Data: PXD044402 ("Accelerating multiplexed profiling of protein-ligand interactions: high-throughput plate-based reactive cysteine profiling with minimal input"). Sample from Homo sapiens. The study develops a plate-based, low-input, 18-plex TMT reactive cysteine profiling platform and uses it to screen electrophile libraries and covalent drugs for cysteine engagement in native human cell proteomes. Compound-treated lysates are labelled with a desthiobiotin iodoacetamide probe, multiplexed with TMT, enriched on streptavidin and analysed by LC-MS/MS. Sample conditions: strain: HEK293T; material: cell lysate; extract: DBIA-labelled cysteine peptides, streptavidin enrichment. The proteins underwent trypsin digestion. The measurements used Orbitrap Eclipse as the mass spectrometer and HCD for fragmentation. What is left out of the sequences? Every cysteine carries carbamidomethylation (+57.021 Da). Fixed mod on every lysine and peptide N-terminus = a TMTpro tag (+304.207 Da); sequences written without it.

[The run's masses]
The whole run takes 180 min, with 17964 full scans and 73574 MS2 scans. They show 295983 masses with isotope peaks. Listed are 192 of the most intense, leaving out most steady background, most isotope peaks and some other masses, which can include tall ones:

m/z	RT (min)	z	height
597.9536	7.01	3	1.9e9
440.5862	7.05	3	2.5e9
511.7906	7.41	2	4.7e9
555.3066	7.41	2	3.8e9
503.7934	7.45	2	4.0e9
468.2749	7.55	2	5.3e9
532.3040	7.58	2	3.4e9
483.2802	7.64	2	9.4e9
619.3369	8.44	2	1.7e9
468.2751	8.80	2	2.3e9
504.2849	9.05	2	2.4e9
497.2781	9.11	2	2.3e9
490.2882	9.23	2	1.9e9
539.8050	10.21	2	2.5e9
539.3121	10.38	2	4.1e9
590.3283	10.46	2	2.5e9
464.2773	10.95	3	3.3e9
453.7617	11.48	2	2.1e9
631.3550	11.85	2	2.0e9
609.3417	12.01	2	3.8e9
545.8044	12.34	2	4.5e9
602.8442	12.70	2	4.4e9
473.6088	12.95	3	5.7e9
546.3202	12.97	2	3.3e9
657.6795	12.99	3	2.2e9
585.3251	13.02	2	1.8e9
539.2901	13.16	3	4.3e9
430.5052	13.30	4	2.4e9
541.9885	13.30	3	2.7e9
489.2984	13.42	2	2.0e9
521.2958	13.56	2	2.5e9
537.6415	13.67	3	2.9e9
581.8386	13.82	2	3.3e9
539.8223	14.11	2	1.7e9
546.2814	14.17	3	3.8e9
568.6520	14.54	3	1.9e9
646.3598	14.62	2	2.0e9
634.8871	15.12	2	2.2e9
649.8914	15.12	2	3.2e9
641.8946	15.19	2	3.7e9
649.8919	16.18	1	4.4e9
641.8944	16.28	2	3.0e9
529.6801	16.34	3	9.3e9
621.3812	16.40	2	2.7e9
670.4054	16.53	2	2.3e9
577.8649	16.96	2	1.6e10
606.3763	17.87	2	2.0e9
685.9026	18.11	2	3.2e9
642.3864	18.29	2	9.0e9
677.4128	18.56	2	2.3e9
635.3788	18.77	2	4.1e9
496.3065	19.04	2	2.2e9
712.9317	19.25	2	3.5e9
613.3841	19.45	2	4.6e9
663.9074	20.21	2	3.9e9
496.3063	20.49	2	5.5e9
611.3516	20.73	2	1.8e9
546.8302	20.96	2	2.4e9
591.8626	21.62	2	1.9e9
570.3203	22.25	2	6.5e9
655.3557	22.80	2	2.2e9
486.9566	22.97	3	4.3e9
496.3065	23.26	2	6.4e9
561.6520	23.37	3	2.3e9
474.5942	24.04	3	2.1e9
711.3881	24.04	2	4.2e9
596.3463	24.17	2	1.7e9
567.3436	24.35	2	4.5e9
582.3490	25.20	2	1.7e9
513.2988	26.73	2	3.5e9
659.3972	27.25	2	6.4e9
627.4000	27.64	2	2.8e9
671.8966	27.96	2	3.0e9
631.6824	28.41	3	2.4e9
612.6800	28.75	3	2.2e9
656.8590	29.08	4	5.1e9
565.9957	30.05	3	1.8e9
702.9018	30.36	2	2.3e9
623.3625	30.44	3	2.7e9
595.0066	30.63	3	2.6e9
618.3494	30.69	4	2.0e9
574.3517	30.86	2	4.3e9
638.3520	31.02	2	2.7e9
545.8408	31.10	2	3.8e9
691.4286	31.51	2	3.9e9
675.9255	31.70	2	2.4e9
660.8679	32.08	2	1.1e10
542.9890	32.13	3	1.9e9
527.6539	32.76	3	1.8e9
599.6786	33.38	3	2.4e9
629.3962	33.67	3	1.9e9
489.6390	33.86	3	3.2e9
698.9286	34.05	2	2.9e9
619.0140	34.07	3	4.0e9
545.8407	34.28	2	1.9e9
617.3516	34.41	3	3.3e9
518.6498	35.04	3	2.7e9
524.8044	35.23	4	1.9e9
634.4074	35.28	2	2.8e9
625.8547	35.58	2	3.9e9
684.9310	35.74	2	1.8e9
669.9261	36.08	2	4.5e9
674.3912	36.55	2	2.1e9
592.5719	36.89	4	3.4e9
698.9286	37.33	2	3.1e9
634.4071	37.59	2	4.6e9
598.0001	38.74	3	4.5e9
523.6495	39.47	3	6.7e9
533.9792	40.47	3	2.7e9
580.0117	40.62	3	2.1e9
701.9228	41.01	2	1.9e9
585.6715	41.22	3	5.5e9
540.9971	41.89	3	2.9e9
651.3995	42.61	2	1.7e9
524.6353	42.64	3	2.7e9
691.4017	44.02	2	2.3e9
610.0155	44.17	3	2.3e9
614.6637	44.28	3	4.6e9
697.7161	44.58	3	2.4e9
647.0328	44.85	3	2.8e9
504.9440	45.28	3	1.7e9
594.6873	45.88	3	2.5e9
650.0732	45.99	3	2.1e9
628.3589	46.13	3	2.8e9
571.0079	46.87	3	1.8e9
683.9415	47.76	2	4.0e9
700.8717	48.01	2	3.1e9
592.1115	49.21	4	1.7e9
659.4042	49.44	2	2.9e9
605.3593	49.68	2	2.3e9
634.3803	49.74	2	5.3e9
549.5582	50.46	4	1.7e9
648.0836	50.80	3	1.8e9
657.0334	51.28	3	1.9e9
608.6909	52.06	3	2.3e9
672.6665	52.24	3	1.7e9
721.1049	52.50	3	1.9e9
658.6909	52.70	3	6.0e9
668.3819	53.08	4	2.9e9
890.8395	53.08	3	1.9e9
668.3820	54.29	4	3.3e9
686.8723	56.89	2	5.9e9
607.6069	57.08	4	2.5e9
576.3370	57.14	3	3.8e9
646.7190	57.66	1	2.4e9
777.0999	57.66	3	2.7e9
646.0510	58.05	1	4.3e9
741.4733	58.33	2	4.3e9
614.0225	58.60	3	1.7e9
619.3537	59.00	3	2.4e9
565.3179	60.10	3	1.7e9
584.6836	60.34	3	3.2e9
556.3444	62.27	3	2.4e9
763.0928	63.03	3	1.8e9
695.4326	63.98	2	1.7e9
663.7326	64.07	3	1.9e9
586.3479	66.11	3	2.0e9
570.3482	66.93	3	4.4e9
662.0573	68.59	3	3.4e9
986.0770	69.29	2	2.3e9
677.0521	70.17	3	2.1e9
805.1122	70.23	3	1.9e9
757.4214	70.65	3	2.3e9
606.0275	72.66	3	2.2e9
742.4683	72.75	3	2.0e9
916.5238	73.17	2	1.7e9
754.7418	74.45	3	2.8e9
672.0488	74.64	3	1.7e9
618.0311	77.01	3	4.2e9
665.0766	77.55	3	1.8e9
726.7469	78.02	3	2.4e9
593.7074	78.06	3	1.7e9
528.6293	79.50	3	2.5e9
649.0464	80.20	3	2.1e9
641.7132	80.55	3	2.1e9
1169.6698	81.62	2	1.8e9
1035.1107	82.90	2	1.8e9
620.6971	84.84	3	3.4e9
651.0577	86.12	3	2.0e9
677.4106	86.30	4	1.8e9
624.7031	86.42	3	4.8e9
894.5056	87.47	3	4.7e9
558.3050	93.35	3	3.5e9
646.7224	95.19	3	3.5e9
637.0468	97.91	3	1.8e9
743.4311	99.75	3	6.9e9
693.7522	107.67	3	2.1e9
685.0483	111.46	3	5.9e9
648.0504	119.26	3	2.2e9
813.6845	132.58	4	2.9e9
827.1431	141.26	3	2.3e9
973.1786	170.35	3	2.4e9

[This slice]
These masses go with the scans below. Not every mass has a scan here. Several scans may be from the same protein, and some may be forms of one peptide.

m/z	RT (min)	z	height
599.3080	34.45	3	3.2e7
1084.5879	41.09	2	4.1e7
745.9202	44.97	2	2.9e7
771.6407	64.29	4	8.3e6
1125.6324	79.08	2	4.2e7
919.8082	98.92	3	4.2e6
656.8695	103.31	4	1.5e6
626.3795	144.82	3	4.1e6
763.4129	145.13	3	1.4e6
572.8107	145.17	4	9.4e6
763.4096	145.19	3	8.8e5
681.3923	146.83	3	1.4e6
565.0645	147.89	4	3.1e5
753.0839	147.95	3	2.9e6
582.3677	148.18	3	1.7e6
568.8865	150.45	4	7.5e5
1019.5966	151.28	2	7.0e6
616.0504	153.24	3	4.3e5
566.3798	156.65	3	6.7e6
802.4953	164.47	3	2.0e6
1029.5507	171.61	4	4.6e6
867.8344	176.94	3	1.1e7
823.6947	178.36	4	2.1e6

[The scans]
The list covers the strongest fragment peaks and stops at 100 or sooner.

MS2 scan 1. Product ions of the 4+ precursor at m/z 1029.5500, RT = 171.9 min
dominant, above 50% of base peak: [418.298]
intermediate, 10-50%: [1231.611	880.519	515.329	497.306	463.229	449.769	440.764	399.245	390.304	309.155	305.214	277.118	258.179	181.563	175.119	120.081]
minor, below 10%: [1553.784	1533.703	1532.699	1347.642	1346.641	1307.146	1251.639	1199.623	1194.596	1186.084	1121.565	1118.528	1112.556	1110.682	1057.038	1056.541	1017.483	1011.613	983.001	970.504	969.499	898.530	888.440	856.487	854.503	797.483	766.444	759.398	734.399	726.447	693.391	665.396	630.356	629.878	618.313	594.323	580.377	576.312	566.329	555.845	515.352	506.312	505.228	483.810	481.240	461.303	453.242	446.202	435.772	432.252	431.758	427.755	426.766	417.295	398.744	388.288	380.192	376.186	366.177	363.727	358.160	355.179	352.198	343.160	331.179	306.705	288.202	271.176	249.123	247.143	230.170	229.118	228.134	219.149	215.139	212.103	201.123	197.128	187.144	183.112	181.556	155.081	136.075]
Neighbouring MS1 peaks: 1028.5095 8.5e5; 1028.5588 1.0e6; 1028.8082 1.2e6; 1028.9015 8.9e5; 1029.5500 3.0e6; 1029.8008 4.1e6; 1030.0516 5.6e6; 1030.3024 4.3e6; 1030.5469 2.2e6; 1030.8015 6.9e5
Assigned peaks: y1 +R (175.119) | y2 +I (288.202) | y5 +GGI (515.329) | y6 +D (630.356) | y7 +E (759.398) | y8 +E (888.440) | y9 +E (1017.483) | y10 +T (1118.528) | y11 +L (1231.611) | y12 +D (1346.641) | y14 +GE (1532.699) | y15++ +K (983.001) | y16++ +F (1056.541) | y18++ +FE (1194.596) | b1 +I (418.298) | b2 +P (515.352) | b4 +PN (726.447) | b5 +A (797.483) | b6 +T (898.530) | b7 +L (1011.613) | b8 +V (1110.682) | y2-NH3 (271.176) | y17-NH3++ (1112.556) | y18-NH3++ (1186.084) | y20-NH3++ (1307.146) | b6-H2O (880.519) | a1 (390.304) | int TL-CO (187.144) | int TL-H2O (197.128) | int EV-CO (201.123) | int PN (212.103) | int TL (215.139) | int VF-CO (219.149) | int GGI (228.134) | int EV (229.118) | int VF (247.143) | int FE-CO (249.123) | int FE (277.118) | int PPN (309.155) | int DGGI (343.160) | int EVE (358.160) | int VFE (376.186) | int PPNA (380.192) | int PPNAT (481.240) | int FEVE (505.228) | int FK (580.377) | int PPNATL (594.323) | int KGED (734.399) | int EFKG (766.444) | int FEFK (856.487) | immonium F (120.081) | cleaved tag (305.214) | y16++ isotope (1057.038) | y12 isotope (1347.642)
Peptide: IPPNATLVFEVELFEFKGEDLTEEEDGGIIR
Confidence: firm, 99%
Lower-ranked matches: none in contention
From: Peptidyl-prolyl cis-trans isomerase FKBP4 (FKBP4, Q02790)

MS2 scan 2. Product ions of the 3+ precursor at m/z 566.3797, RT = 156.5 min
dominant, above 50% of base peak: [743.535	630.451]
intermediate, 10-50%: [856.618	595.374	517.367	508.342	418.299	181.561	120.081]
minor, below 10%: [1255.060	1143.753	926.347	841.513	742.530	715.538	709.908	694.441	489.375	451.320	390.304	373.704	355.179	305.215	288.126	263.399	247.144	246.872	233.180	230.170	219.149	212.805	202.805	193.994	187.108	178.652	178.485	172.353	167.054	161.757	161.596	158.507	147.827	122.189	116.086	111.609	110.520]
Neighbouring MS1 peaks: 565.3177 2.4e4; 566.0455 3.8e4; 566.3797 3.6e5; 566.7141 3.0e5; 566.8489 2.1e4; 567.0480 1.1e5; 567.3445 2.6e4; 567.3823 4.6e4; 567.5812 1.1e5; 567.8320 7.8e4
Assigned peaks: y1 +K (451.320) | y2 +G (508.342) | y3 +S (595.374) | y4 +V (694.441) | y5 +F (841.513) | b1 +I (418.299) | b2 +V (517.367) | b3 +L (630.451) | b4 +L (743.535) | b5 +I (856.618) | a1 (390.304) | a2 (489.375) | a4 (715.538) | int VS (187.108) | int FV-CO (219.149) | int FV (247.144) | immonium F (120.081) | cleaved tag (305.215)
Peptide: IVLLIFVSGK
Confidence: firm, 99%
Lower-ranked matches: none in contention
From: TATA-box-binding protein (TBP, P20226) (or a close relative)

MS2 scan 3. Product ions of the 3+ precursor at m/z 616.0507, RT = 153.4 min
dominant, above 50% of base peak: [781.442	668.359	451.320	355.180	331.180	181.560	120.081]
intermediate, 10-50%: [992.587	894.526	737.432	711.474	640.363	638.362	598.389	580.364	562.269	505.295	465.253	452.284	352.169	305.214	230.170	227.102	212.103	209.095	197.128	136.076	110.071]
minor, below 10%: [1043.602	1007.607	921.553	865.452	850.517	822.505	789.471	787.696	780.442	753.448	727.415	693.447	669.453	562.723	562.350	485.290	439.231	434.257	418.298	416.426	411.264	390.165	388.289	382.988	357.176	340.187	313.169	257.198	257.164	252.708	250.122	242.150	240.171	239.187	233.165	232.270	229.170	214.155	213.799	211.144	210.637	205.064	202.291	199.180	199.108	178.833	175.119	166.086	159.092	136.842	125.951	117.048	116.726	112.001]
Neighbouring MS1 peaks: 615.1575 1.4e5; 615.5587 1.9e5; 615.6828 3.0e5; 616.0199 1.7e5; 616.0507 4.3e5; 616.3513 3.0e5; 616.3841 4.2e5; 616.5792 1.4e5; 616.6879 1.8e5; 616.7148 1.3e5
Assigned peaks: y1 +K (451.320) | y2 +F (598.389) | y3 +L (711.474) | b1 +E (434.257) | b2 +A (505.295) | b3 +Y (668.359) | b4 +L (781.442) | b5 +L (894.526) | b6 +L (1007.607) | y4-NH3 (822.505) | a3 (640.363) | a4 (753.448) | immonium F (120.081) | immonium Y (136.076) | cleaved tag (305.214)
Peptide: EAYLLLQLFK
Confidence: firm, 99%
Lower-ranked matches: none in contention
From: Ras GTPase-activating-like protein IQGAP3 (IQGAP3, Q86VI3)

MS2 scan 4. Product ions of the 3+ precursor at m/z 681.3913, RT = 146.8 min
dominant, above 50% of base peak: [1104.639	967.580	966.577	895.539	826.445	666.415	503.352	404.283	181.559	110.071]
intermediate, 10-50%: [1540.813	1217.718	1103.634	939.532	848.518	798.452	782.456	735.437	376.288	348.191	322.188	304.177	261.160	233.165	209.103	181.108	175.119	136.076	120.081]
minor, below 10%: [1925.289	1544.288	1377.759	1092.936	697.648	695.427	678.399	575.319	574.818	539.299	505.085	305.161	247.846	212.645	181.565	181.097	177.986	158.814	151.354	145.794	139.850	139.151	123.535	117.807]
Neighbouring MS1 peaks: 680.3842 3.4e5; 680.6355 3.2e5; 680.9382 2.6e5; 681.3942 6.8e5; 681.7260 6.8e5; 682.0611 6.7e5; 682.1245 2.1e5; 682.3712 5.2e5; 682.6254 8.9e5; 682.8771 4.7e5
Assigned peaks: y1 +R (175.119) | y2 +F (322.188) | y5 +LFL (695.427) | y6 +S (782.456) | y7 +L (895.539) | y8 +A (966.577) | y9 +H (1103.634) | b1 +V (404.283) | b2 +V (503.352) | b3 +Y (666.415) | b4 +C (826.445) | b5 +I (939.532) | y2-H2O (304.177) | y2-NH3 (305.161) | y5-NH3 (678.399) | a1 (376.288) | a4 (798.452) | int HA-CO (181.108) | int HA (209.103) | int LF-CO (233.165) | int LF (261.160) | int SLF (348.191) | immonium H (110.071) | immonium F (120.081) | immonium Y (136.076) | y8 isotope (967.580)
Peptide: VVYCIHALSLFLFR
Confidence: firm, 99%
Lower-ranked matches: none in contention
From: Ras GTPase-activating-like protein IQGAP3 (IQGAP3, Q86VI3)

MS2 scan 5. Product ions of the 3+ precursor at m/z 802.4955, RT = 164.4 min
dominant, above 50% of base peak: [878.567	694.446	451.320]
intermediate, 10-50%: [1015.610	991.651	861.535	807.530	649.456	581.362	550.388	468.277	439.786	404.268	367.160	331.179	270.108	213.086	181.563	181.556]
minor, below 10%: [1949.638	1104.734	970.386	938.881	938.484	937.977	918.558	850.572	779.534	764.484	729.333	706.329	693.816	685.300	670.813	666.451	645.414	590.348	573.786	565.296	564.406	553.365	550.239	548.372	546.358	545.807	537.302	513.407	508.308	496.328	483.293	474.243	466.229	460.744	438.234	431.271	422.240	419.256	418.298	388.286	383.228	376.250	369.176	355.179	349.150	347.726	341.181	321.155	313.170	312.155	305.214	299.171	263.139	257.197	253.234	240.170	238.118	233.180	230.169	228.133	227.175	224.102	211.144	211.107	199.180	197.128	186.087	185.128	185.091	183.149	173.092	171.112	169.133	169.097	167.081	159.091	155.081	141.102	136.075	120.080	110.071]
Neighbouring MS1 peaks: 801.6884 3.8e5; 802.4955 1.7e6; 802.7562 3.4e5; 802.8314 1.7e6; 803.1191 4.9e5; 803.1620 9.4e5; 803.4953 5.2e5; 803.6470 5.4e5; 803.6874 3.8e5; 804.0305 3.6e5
Assigned peaks: y1 +K (451.320) | y2 +V (550.388) | y3 +V (649.456) | y4 +D (764.484) | y5 +P (861.535) | y5++ (431.271) | y6 +G (918.558) | y7 +P (1015.610) | y7++ (508.308) | b1 +Y (468.277) | b2 +L (581.362) | b3 +I (694.446) | b4 +I (807.530) | b5 +A (878.567) | b6 +L (991.651) | b7 +L (1104.734) | a2 (553.365) | a3 (666.451) | a4 (779.534) | a5 (850.572) | int PG (155.081) | int AT (173.092) | int PD-CO (185.091) | int IA (185.128) | int NA (186.087) | int LI-CO (199.180) | int PD (213.086) | int LI (227.175) | int LN (228.133) | int GPD (270.108) | int LNA (299.171) | int PDV (312.155) | int PGPD (367.160) | int GPDV (369.176) | int PGPDV (466.229) | int PGPDVV (565.296) | immonium Y (136.075) | cleaved tag (305.214)
Peptide: YLIIALLNATPGPDVVK
Confidence: firm, 99%
Lower-ranked matches: none in contention
From: Intron Large complex component GCFC2 (GCFC2, P16383)

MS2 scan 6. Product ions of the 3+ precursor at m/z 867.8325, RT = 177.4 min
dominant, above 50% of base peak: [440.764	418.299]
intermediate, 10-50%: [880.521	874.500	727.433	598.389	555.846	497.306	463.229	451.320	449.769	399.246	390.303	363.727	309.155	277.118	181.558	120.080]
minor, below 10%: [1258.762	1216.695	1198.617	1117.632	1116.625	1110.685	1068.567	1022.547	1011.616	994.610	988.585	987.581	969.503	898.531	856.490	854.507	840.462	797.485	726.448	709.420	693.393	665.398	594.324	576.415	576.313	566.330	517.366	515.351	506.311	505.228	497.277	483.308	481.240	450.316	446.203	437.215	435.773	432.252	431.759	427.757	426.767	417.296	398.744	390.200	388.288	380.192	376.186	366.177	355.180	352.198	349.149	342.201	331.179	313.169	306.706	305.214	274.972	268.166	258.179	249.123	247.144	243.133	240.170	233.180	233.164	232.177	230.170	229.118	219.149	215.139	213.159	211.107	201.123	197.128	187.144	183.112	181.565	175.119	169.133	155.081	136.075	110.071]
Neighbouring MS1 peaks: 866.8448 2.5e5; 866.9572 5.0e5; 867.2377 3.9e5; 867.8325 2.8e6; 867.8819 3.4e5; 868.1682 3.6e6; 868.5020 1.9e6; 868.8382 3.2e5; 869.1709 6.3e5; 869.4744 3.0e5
Relative to scan 1, this peptide measures about 1513.70 Da lighter. Recurring here: scan 1's b1, b2, b4, b5, b6, b7 and b8.
Assigned peaks: y1 +K (451.320) | y2 +F (598.389) | y3 +E (727.433) | y4 +F (874.500) | y5 +L (987.581) | y6 +E (1116.625) | b1 +I (418.299) | b2 +P (515.351) | b4 +PN (726.448) | b5 +A (797.485) | b6 +T (898.531) | b7 +L (1011.616) | b8 +V (1110.685) | y4-H2O (856.490) | b4-NH3 (709.420) | b6-H2O (880.521) | a1 (390.303) | int PPN (309.155) | int VEL (342.201) | int VFE (376.186) | int PPNA (380.192) | int ELF (390.200) | int PPNAT (481.240) | int FEVE (505.228) | int PPNATL (594.324) | immonium F (120.080) | cleaved tag (305.214) | y5 isotope (988.585) | y6 isotope (1117.632)
Peptide: IPPNATLVFEVELFEFK
Confidence: firm, 99%
Lower-ranked matches: none in contention
From: Peptidyl-prolyl cis-trans isomerase FKBP4 (FKBP4, Q02790)

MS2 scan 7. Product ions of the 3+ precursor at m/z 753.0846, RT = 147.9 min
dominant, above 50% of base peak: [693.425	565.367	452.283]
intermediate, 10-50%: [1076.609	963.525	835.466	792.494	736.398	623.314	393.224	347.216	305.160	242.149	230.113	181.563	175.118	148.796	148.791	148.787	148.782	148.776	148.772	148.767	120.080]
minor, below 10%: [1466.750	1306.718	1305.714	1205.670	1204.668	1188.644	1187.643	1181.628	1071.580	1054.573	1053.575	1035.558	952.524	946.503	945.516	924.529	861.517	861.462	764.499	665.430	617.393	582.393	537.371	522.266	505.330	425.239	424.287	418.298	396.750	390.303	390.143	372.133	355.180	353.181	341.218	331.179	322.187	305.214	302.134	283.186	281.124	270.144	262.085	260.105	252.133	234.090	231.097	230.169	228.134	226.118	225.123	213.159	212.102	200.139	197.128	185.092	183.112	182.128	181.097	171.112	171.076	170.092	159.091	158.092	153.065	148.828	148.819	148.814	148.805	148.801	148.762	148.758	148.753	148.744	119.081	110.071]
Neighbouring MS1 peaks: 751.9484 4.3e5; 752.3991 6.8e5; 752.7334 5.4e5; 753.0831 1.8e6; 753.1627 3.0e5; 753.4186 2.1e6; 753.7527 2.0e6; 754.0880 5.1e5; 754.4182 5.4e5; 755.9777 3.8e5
Assigned peaks: y1 +R (175.118) | y2 +F (322.187) | y3 +A (393.224) | y4 +E (522.266) | y5 +T (623.314) | y6 +L (736.398) | y7 +V (835.466) | y8 +Q (963.525) | y9 +L (1076.609) | y10 +Q (1204.668) | y11 +T (1305.714) | b1 +F (452.283) | b2 +I (565.367) | b3 +Q (693.425) | b4 +V (792.494) | b5 +C (952.524) | b6 +T (1053.575) | b7 +Q (1181.628) | y1-NH3 (158.092) | y2-NH3 (305.160) | y8-H2O (945.516) | y8-NH3 (946.503) | y10-NH3 (1187.643) | b6-H2O (1035.558) | a1 (424.287) | a2 (537.371) | a3 (665.430) | a4 (764.499) | a5 (924.529) | int QV-CO (200.139) | int TQ-H2O (212.102) | int VL (213.159) | int QV (228.134) | int TQ (230.113) | int TE (231.097) | int CT-CO (234.090) | int IQ (242.149) | int VC (260.105) | int CT (262.085) | int TEA (302.134) | int IQV (341.218) | int CTQ-H2O (372.133) | int CTQ (390.143) | immonium F (120.080) | cleaved tag (305.214) | b6 isotope (1054.573) | y10-NH3 isotope (1188.644) | y11 isotope (1306.718)
Peptide: FIQVCTQLQVLTEAFR
Confidence: firm, 99%
Lower-ranked matches: none in contention
From: Peflin (PEF1, Q9UBV8)

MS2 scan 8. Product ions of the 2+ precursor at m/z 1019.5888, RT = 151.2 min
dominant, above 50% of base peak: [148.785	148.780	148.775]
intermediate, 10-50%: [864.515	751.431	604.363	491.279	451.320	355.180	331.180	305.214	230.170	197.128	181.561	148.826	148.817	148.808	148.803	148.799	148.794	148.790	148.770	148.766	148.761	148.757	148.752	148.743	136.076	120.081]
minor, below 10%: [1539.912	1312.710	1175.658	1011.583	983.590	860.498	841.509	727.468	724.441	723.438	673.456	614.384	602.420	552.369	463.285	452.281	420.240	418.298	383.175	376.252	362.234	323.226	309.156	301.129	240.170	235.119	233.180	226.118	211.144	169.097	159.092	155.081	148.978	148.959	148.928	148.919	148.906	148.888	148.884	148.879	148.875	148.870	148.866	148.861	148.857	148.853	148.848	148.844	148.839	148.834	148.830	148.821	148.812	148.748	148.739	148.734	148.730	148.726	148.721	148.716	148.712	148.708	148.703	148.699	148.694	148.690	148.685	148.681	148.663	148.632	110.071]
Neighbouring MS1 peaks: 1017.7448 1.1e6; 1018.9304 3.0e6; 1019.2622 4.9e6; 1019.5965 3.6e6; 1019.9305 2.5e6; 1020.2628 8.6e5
Assigned peaks: y1 +K (451.320) | y2 +Y (614.384) | y3 +L (727.468) | y4 +N (841.509) | b1 +G (362.234) | b2 +E (491.279) | b3 +L (604.363) | b4 +F (751.431) | b5 +L (864.515) | b6 +F (1011.583) | a2 (463.285) | a4 (723.438) | a6 (983.590) | immonium F (120.081) | immonium Y (136.076) | immonium W (159.092) | cleaved tag (305.214)
Peptide: GELFLFWNLYK
Confidence: firm, 99%
Lower-ranked matches: none in contention
From: Lysine-specific histone demethylase 1A (KDM1A, O60341)

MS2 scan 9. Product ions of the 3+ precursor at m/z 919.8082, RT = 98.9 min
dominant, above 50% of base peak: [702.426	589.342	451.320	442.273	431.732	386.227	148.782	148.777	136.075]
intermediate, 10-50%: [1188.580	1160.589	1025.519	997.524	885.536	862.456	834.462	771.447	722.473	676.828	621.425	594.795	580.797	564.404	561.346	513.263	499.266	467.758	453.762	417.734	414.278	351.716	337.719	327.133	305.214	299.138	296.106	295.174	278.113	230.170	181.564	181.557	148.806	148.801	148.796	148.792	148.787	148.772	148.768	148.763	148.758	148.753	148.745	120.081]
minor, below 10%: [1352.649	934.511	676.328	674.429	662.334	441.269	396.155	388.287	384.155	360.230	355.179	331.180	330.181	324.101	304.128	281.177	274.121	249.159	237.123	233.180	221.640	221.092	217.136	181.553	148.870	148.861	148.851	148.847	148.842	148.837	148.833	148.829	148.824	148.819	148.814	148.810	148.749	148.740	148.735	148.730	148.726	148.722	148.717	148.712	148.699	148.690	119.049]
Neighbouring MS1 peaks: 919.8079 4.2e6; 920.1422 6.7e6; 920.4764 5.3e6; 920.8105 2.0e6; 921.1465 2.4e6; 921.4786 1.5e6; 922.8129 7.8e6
Assigned peaks: y1 +K (451.320) | y2 +L (564.404) | y3 +G (621.425) | y4 +T (722.473) | y5 +Y (885.536) | b1 +H (442.273) | b1++ (221.640) | b2 +F (589.342) | b2++ (295.174) | b3 +L (702.426) | b3++ (351.716) | b4 +C (862.456) | b4++ (431.732) | b5 +Y (1025.519) | b5++ (513.263) | b6 +Y (1188.580) | b6++ (594.795) | b7++ +Y (676.328) | a1 (414.278) | a2 (561.346) | a3 (674.429) | a4 (834.462) | a5 (997.524) | a6 (1160.589) | int YG (221.092) | int LC (274.121) | int YGG (278.113) | int CY-CO (296.106) | int YY-CO (299.138) | int CY (324.101) | int YY (327.133) | int YYG (384.155) | immonium F (120.081) | immonium Y (136.075) | cleaved tag (305.214)
Peptide: HFLCYYYYGGMIYTGLK
Confidence: firm, 99%
Lower-ranked matches: none in contention
From: COP9 signalosome complex subunit 3 (COPS3, Q9UNS2)

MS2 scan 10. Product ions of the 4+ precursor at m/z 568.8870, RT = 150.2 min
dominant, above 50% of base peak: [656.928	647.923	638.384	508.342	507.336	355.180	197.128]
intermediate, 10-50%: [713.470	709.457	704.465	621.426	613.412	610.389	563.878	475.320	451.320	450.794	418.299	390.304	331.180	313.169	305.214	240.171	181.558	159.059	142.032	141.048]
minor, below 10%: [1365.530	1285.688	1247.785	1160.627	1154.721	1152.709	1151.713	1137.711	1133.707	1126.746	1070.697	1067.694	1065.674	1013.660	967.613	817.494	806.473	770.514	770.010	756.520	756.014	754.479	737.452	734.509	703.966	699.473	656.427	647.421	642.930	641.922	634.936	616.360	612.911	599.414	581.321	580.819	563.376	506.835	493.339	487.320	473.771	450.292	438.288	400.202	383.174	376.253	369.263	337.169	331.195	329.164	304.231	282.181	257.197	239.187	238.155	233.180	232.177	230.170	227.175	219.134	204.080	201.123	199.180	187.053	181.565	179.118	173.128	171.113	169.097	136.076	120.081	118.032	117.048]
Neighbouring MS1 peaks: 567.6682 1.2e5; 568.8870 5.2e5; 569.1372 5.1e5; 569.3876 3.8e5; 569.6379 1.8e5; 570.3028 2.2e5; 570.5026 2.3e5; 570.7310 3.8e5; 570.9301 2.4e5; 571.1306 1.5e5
Assigned peaks: y1 +K (451.320) | y2 +G (508.342) | y3 +L (621.426) | y4 +L (734.509) | b1++ +K (369.263) | b2++ +Y (450.794) | b3 +I (1013.660) | b3++ (507.336) | b4 +L (1126.746) | b4++ (563.878) | b5++ +V (613.412) | b6++ +S (656.928) | b7++ +L (713.470) | b8++ +I (770.010) | b6-H2O++ (647.923) | b7-H2O++ (704.465) | immonium Y (136.076) | cleaved tag (305.214) | b8++ isotope (770.514)
Peptide: KYILVSLILLGK
Confidence: firm, 99%
Lower-ranked matches: none in contention
From: COP9 signalosome complex subunit 3 (COPS3, Q9UNS2)

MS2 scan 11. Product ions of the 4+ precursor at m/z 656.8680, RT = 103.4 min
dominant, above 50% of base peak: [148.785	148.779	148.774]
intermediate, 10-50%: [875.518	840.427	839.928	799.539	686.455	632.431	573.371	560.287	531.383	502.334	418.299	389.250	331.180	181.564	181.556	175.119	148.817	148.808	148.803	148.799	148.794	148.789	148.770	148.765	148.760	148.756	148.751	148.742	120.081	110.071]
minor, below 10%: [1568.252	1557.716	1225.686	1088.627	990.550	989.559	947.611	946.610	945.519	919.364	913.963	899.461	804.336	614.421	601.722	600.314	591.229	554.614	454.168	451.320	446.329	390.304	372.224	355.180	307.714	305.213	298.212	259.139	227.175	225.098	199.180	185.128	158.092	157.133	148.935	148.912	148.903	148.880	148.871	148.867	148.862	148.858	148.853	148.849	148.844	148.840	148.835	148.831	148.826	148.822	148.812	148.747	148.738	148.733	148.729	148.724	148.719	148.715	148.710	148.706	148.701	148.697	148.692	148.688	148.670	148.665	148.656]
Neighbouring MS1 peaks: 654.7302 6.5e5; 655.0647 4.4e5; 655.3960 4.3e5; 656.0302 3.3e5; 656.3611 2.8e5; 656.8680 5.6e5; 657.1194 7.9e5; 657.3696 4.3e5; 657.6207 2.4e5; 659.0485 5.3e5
Assigned peaks: y1 +R (175.119) | y3 +LT (389.250) | y4 +I (502.334) | y5 +A (573.371) | y6 +L (686.455) | y7 +L (799.539) | y8 +F (946.610) | b1 +L (418.299) | b2 +L (531.383) | b3 +T (632.431) | b5 +QD (875.518) | b6 +N (989.559) | b7 +V (1088.627) | b8 +H (1225.686) | b12++ (839.928) | b12+++ (560.287) | y1-NH3 (158.092) | y2-NH3 (259.139) | y3-NH3 (372.224) | b3-H2O (614.421) | a1 (390.304) | int LLA (298.212) | int SHND (454.168) | immonium H (110.071) | immonium F (120.081) | cleaved tag (305.213) | b12++ isotope (840.427) | y8 isotope (947.611)
Peptide: LLTQDNVHSHNDFLLAILTR
Confidence: firm, 99%
Lower-ranked matches: none in contention
From: Transcriptional adapter 1 (TADA1, Q96BN2)

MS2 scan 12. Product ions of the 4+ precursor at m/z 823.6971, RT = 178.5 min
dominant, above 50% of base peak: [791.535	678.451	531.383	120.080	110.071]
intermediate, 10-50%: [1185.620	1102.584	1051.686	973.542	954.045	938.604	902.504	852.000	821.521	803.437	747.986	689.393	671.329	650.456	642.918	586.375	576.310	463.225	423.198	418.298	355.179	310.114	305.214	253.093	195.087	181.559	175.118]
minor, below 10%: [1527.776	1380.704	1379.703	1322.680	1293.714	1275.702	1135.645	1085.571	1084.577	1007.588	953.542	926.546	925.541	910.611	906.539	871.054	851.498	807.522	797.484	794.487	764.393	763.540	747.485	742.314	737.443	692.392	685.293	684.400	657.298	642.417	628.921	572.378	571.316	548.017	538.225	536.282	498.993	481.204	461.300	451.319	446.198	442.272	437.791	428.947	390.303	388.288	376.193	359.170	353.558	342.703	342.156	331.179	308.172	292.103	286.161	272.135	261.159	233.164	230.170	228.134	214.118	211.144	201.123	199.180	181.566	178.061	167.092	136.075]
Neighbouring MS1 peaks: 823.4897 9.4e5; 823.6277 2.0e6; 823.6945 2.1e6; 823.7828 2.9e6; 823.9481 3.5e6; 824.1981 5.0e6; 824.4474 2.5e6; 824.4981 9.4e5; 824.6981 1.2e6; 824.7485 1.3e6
Assigned peaks: y1 +R (175.118) | y3 +SN (376.193) | y4 +S (463.225) | y5 +L (576.310) | y6 +L (689.393) | y7 +N (803.437) | y8 +V (902.504) | y9 +A (973.542) | y10 +E (1102.584) | b1 +L (418.298) | b2 +L (531.383) | b3 +F (678.451) | b4 +I (791.535) | b5 +F (938.604) | b6 +L (1051.686) | b10++ (737.443) | b12++ +ID (851.498) | b14++ +FG (953.542) | y2-NH3 (272.135) | y3-NH3 (359.170) | y4-NH3 (446.198) | y10-H2O (1084.577) | y11-CH4SO (1185.620) | y12-CH4SO (1322.680) | y13-CH4SO (1379.703) | a1 (390.303) | a3 (650.456) | a4 (763.540) | a5 (910.611) | int GH-CO (167.092) | int GH (195.087) | int LS (201.123) | int VN (214.118) | int NL (228.134) | int LF-CO (233.164) | int HD (253.093) | int LF (261.159) | int LGH (308.172) | int GHD (310.114) | int FGH (342.156) | int LGHD (423.198) | int HDID (481.204) | immonium H (110.071) | immonium F (120.080) | cleaved tag (305.214) | b12++ isotope (852.000) | y13-CH4SO isotope (1380.704)
Peptide: LLFIFLLGHDIDFGHM[Oxidation]EAVNLLSSNR
Confidence: firm, 98%
Lower-ranked matches: none in contention
From: AP-2 complex subunit alpha-2 (AP2A2, O94973)

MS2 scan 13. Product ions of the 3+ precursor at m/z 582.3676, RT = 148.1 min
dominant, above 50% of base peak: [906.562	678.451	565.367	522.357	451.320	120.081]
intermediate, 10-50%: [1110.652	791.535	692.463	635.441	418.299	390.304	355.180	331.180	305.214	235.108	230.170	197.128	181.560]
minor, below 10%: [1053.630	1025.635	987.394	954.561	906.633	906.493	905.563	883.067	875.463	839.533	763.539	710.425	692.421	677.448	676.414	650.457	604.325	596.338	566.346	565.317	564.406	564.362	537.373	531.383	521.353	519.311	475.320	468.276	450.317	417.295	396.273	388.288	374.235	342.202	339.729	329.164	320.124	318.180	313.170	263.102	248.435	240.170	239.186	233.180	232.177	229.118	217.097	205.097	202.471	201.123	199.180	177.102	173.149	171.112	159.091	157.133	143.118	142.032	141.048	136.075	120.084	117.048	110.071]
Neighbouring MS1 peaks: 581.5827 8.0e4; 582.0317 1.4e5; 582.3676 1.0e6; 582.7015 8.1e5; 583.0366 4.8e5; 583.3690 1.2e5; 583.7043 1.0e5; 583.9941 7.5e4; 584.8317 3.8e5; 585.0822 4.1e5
Assigned peaks: y1 +K (451.320) | y2 +A (522.357) | y3 +L (635.441) | y4 +G (692.463) | y5 +F (839.533) | y6 +D (954.561) | b1 +L (418.299) | b2 +F (565.367) | b3 +L (678.451) | b4 +I (791.535) | b5 +D (906.562) | b6 +F (1053.630) | b7 +G (1110.652) | a1 (390.304) | a2 (537.373) | a3 (650.457) | a4 (763.539) | a6 (1025.635) | int GL-CO (143.118) | int GL (171.112) | int FG-CO (177.102) | int ID-CO (201.123) | int FG (205.097) | int ID (229.118) | int DF-CO (235.108) | int DF (263.102) | int FGL (318.180) | int DFG (320.124) | int LID (342.202) | immonium F (120.081) | cleaved tag (305.214)
Peptide: LFLIDFGLAK
Confidence: firm, 99%
Lower-ranked matches: none in contention
From: Casein kinase I isoform alpha-like (CSNK1A1L, Q8N752) (or a close relative)

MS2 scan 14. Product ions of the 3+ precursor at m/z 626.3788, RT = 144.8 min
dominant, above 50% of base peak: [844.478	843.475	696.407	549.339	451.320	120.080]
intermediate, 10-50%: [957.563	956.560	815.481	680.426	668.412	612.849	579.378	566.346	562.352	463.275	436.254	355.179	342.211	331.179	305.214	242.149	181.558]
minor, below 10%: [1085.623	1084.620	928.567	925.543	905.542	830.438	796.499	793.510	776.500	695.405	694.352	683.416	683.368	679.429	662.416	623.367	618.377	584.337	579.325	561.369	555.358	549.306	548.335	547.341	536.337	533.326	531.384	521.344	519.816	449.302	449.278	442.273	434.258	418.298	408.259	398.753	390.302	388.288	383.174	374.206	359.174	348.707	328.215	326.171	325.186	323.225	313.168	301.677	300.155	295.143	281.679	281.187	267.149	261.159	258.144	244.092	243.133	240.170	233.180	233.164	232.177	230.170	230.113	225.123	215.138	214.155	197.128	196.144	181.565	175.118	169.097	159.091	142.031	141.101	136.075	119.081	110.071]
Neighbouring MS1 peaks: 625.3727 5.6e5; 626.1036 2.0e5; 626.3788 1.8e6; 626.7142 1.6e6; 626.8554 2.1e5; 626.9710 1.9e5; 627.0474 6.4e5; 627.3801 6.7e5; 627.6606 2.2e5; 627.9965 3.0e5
Assigned peaks: y1 +K (451.320) | y2 +Q (579.378) | y3 +T (680.426) | y4 +L (793.510) | b1 +M (436.254) | b2 +L (549.339) | b3 +F (696.407) | b4 +F (843.475) | b5 +L (956.560) | b6 +Q (1084.620) | y2-H2O (561.369) | y2-NH3 (562.352) | y2-NH3++ (281.679) | y3-H2O (662.416) | a1 (408.259) | a2 (521.344) | a3 (668.412) | a4 (815.481) | a5 (928.567) | int LT-H2O (197.128) | int LQ-CO (214.155) | int LT (215.138) | int TQ (230.113) | int LF-CO (233.164) | int LQ (242.149) | int LF (261.159) | int FF-CO (267.149) | int FF (295.143) | immonium F (120.080) | cleaved tag (305.214) | b4 isotope (844.478)
Peptide: MLFFLQLTQK
Confidence: firm, 99%
Lower-ranked matches: none in contention
From: Mediator of RNA polymerase II transcription subunit 14 (MED14, O60244)

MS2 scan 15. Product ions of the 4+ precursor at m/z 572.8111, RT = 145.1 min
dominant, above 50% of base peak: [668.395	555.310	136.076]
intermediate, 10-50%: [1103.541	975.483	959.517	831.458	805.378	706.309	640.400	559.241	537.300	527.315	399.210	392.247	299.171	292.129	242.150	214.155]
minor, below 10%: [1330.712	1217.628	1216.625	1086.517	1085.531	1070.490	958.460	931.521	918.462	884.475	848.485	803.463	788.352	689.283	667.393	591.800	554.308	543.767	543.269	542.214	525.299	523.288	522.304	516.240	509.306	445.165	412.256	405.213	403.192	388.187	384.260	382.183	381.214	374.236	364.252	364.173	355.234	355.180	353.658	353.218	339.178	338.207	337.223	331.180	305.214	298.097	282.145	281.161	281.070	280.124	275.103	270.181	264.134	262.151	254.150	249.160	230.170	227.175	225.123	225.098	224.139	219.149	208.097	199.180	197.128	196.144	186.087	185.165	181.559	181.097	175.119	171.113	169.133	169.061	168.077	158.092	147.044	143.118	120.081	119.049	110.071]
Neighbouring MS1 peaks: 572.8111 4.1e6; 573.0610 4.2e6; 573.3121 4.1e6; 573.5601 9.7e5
Assigned peaks: y1 +R (175.119) | y2 +S (262.151) | y3 +H (399.210) | y4 +C (559.241) | y4++ (280.124) | y5 +F (706.309) | y5++ (353.658) | y6 +V (805.378) | y6++ (403.192) | y7 +I (918.462) | y8 +G (975.483) | y9 +Q (1103.541) | y10 +L (1216.625) | b1 +S (392.247) | b2 +Y (555.310) | b3 +L (668.395) | b4 +Y (831.458) | b5 +Q (959.517) | y1-NH3 (158.092) | y3-NH3 (382.183) | y4-NH3 (542.214) | y5-NH3 (689.283) | y6-NH3 (788.352) | y8-NH3 (958.460) | y9-H2O (1085.531) | y9-NH3 (1086.517) | y9-H2O++ (543.269) | y9-NH3++ (543.767) | b2-H2O (537.300) | a1 (364.252) | a2 (527.315) | a3 (640.400) | a4 (803.463) | a5 (931.521) | int GI-CO (143.118) | int GI (171.113) | int QG (186.087) | int IL-CO (199.180) | int QI-CO (214.155) | int HS (225.098) | int IL (227.175) | int QI (242.150) | int YQ-CO (264.134) | int GIV (270.181) | int YQ (292.129) | int CH (298.097) | int LQG (299.171) | int QIL (355.234) | int LYQ (405.213) | int ILQG (412.256) | int FCH (445.165) | immonium H (110.071) | immonium F (120.081) | immonium Y (136.076) | cleaved tag (305.214) | y10 isotope (1217.628)
Peptide: SYLYQILQGIVFCHSR
Confidence: firm, 99%
Lower-ranked matches: none in contention
From: Cyclin-dependent kinase 1 (CDK1, P06493)

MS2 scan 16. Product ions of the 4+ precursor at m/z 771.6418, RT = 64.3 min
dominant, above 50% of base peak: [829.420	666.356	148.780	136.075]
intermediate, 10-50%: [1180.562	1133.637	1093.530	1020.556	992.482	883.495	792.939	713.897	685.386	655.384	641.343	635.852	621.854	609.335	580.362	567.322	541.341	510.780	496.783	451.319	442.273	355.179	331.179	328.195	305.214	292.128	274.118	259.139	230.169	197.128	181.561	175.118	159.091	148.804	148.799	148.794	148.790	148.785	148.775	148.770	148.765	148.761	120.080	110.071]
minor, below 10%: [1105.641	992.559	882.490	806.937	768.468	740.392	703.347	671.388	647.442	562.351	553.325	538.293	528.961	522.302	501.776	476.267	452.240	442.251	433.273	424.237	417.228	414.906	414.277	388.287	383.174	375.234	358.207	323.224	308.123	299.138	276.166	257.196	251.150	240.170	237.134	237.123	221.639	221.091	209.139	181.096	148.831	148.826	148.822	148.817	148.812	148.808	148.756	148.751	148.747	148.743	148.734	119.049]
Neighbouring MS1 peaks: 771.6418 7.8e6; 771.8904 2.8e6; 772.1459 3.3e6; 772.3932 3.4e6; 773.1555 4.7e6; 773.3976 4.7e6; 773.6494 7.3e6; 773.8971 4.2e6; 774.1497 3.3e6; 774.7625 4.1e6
Assigned peaks: y1 +R (175.118) | y2 +T (276.166) | y3 +V (375.234) | y4 +F (522.302) | y5 +S (609.335) | y6 +G (666.356) | y7 +Y (829.420) | y8 +Y (992.482) | y9 +T (1093.530) | y10 +S (1180.562) | b1 +H (442.273) | b1++ (221.639) | b2 +V (541.341) | b3 +N (655.384) | b3++ (328.195) | b4 +I (768.468) | b5 +D (883.495) | b5++ (442.251) | b6 +H (1020.556) | b6++ (510.780) | b7 +L (1133.637) | b7++ (567.322) | b8++ +H (635.852) | b8+++ (424.237) | b9++ +V (685.386) | b10++ +G (713.897) | b10+++ (476.267) | b11++ +W (806.937) | b11+++ (538.293) | y2-NH3 (259.139) | y3-NH3 (358.207) | b6-H2O++ (501.776) | a1 (414.277) | a6 (992.559) | a7 (1105.641) | int HV-CO (209.139) | int YG (221.091) | int HV (237.134) | int HL (251.150) | int YQ (292.128) | int YGS (308.123) | immonium H (110.071) | immonium F (120.080) | immonium Y (136.075) | immonium W (159.091) | cleaved tag (305.214)
Peptide: HVNIDHLHVGWYQSTYYGSFVTR
Confidence: firm, 99%
Lower-ranked matches: none in contention
From: Eukaryotic translation initiation factor 3 subunit H (EIF3H, O15372)

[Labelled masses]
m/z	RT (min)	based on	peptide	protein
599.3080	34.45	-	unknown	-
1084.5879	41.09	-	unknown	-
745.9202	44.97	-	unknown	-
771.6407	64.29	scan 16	HVNIDHLHVGWYQSTYYGSFVTR	EIF3H
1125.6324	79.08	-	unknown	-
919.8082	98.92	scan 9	HFLCYYYYGGMIYTGLK	COPS3
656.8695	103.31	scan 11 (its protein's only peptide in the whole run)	LLTQDNVHSHNDFLLAILTR	TADA1 (rests on one peptide)
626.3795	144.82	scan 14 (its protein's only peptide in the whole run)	MLFFLQLTQK	MED14 (rests on one peptide)
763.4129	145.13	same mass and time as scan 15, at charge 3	SYLYQILQGIVFCHSR	CDK1
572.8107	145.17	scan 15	SYLYQILQGIVFCHSR	CDK1
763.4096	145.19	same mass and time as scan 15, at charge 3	SYLYQILQGIVFCHSR	CDK1
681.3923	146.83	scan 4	VVYCIHALSLFLFR	IQGAP3
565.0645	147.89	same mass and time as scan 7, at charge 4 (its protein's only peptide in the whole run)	FIQVCTQLQVLTEAFR	PEF1 (rests on one peptide)
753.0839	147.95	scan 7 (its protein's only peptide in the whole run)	FIQVCTQLQVLTEAFR	PEF1 (rests on one peptide)
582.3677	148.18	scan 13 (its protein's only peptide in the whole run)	LFLIDFGLAK	CSNK1A1L (or a close relative) (rests on one peptide)
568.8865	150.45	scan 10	KYILVSLILLGK	COPS3
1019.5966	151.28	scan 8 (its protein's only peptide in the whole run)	GELFLFWNLYK	KDM1A (rests on one peptide)
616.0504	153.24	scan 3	EAYLLLQLFK	IQGAP3
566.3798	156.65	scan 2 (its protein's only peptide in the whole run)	IVLLIFVSGK	TBP (or a close relative) (rests on one peptide)
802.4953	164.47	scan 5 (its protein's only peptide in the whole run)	YLIIALLNATPGPDVVK	GCFC2 (rests on one peptide)
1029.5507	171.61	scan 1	IPPNATLVFEVELFEFKGEDLTEEEDGGIIR	FKBP4
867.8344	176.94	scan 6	IPPNATLVFEVELFEFK	FKBP4
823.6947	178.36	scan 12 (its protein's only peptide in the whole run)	LLFIFLLGHDIDFGHM[Oxidation]EAVNLLSSNR	AP2A2 (rests on one peptide)

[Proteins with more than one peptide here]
- Scans 1 and 6: 2 peptides of Peptidyl-prolyl cis-trans isomerase FKBP4 (FKBP4, Q02790). These scans cover residues 122-152 of its 459 residues.
- Scans 3 and 4: 2 peptides of Ras GTPase-activating-like protein IQGAP3 (IQGAP3, Q86VI3). These scans cover residues 138-151 and 1002-1011 of its 1631 residues.
- Scans 9 and 10: 2 peptides of COP9 signalosome complex subunit 3 (COPS3, Q9UNS2). These scans cover residues 180-196 and 226-237 of its 423 residues.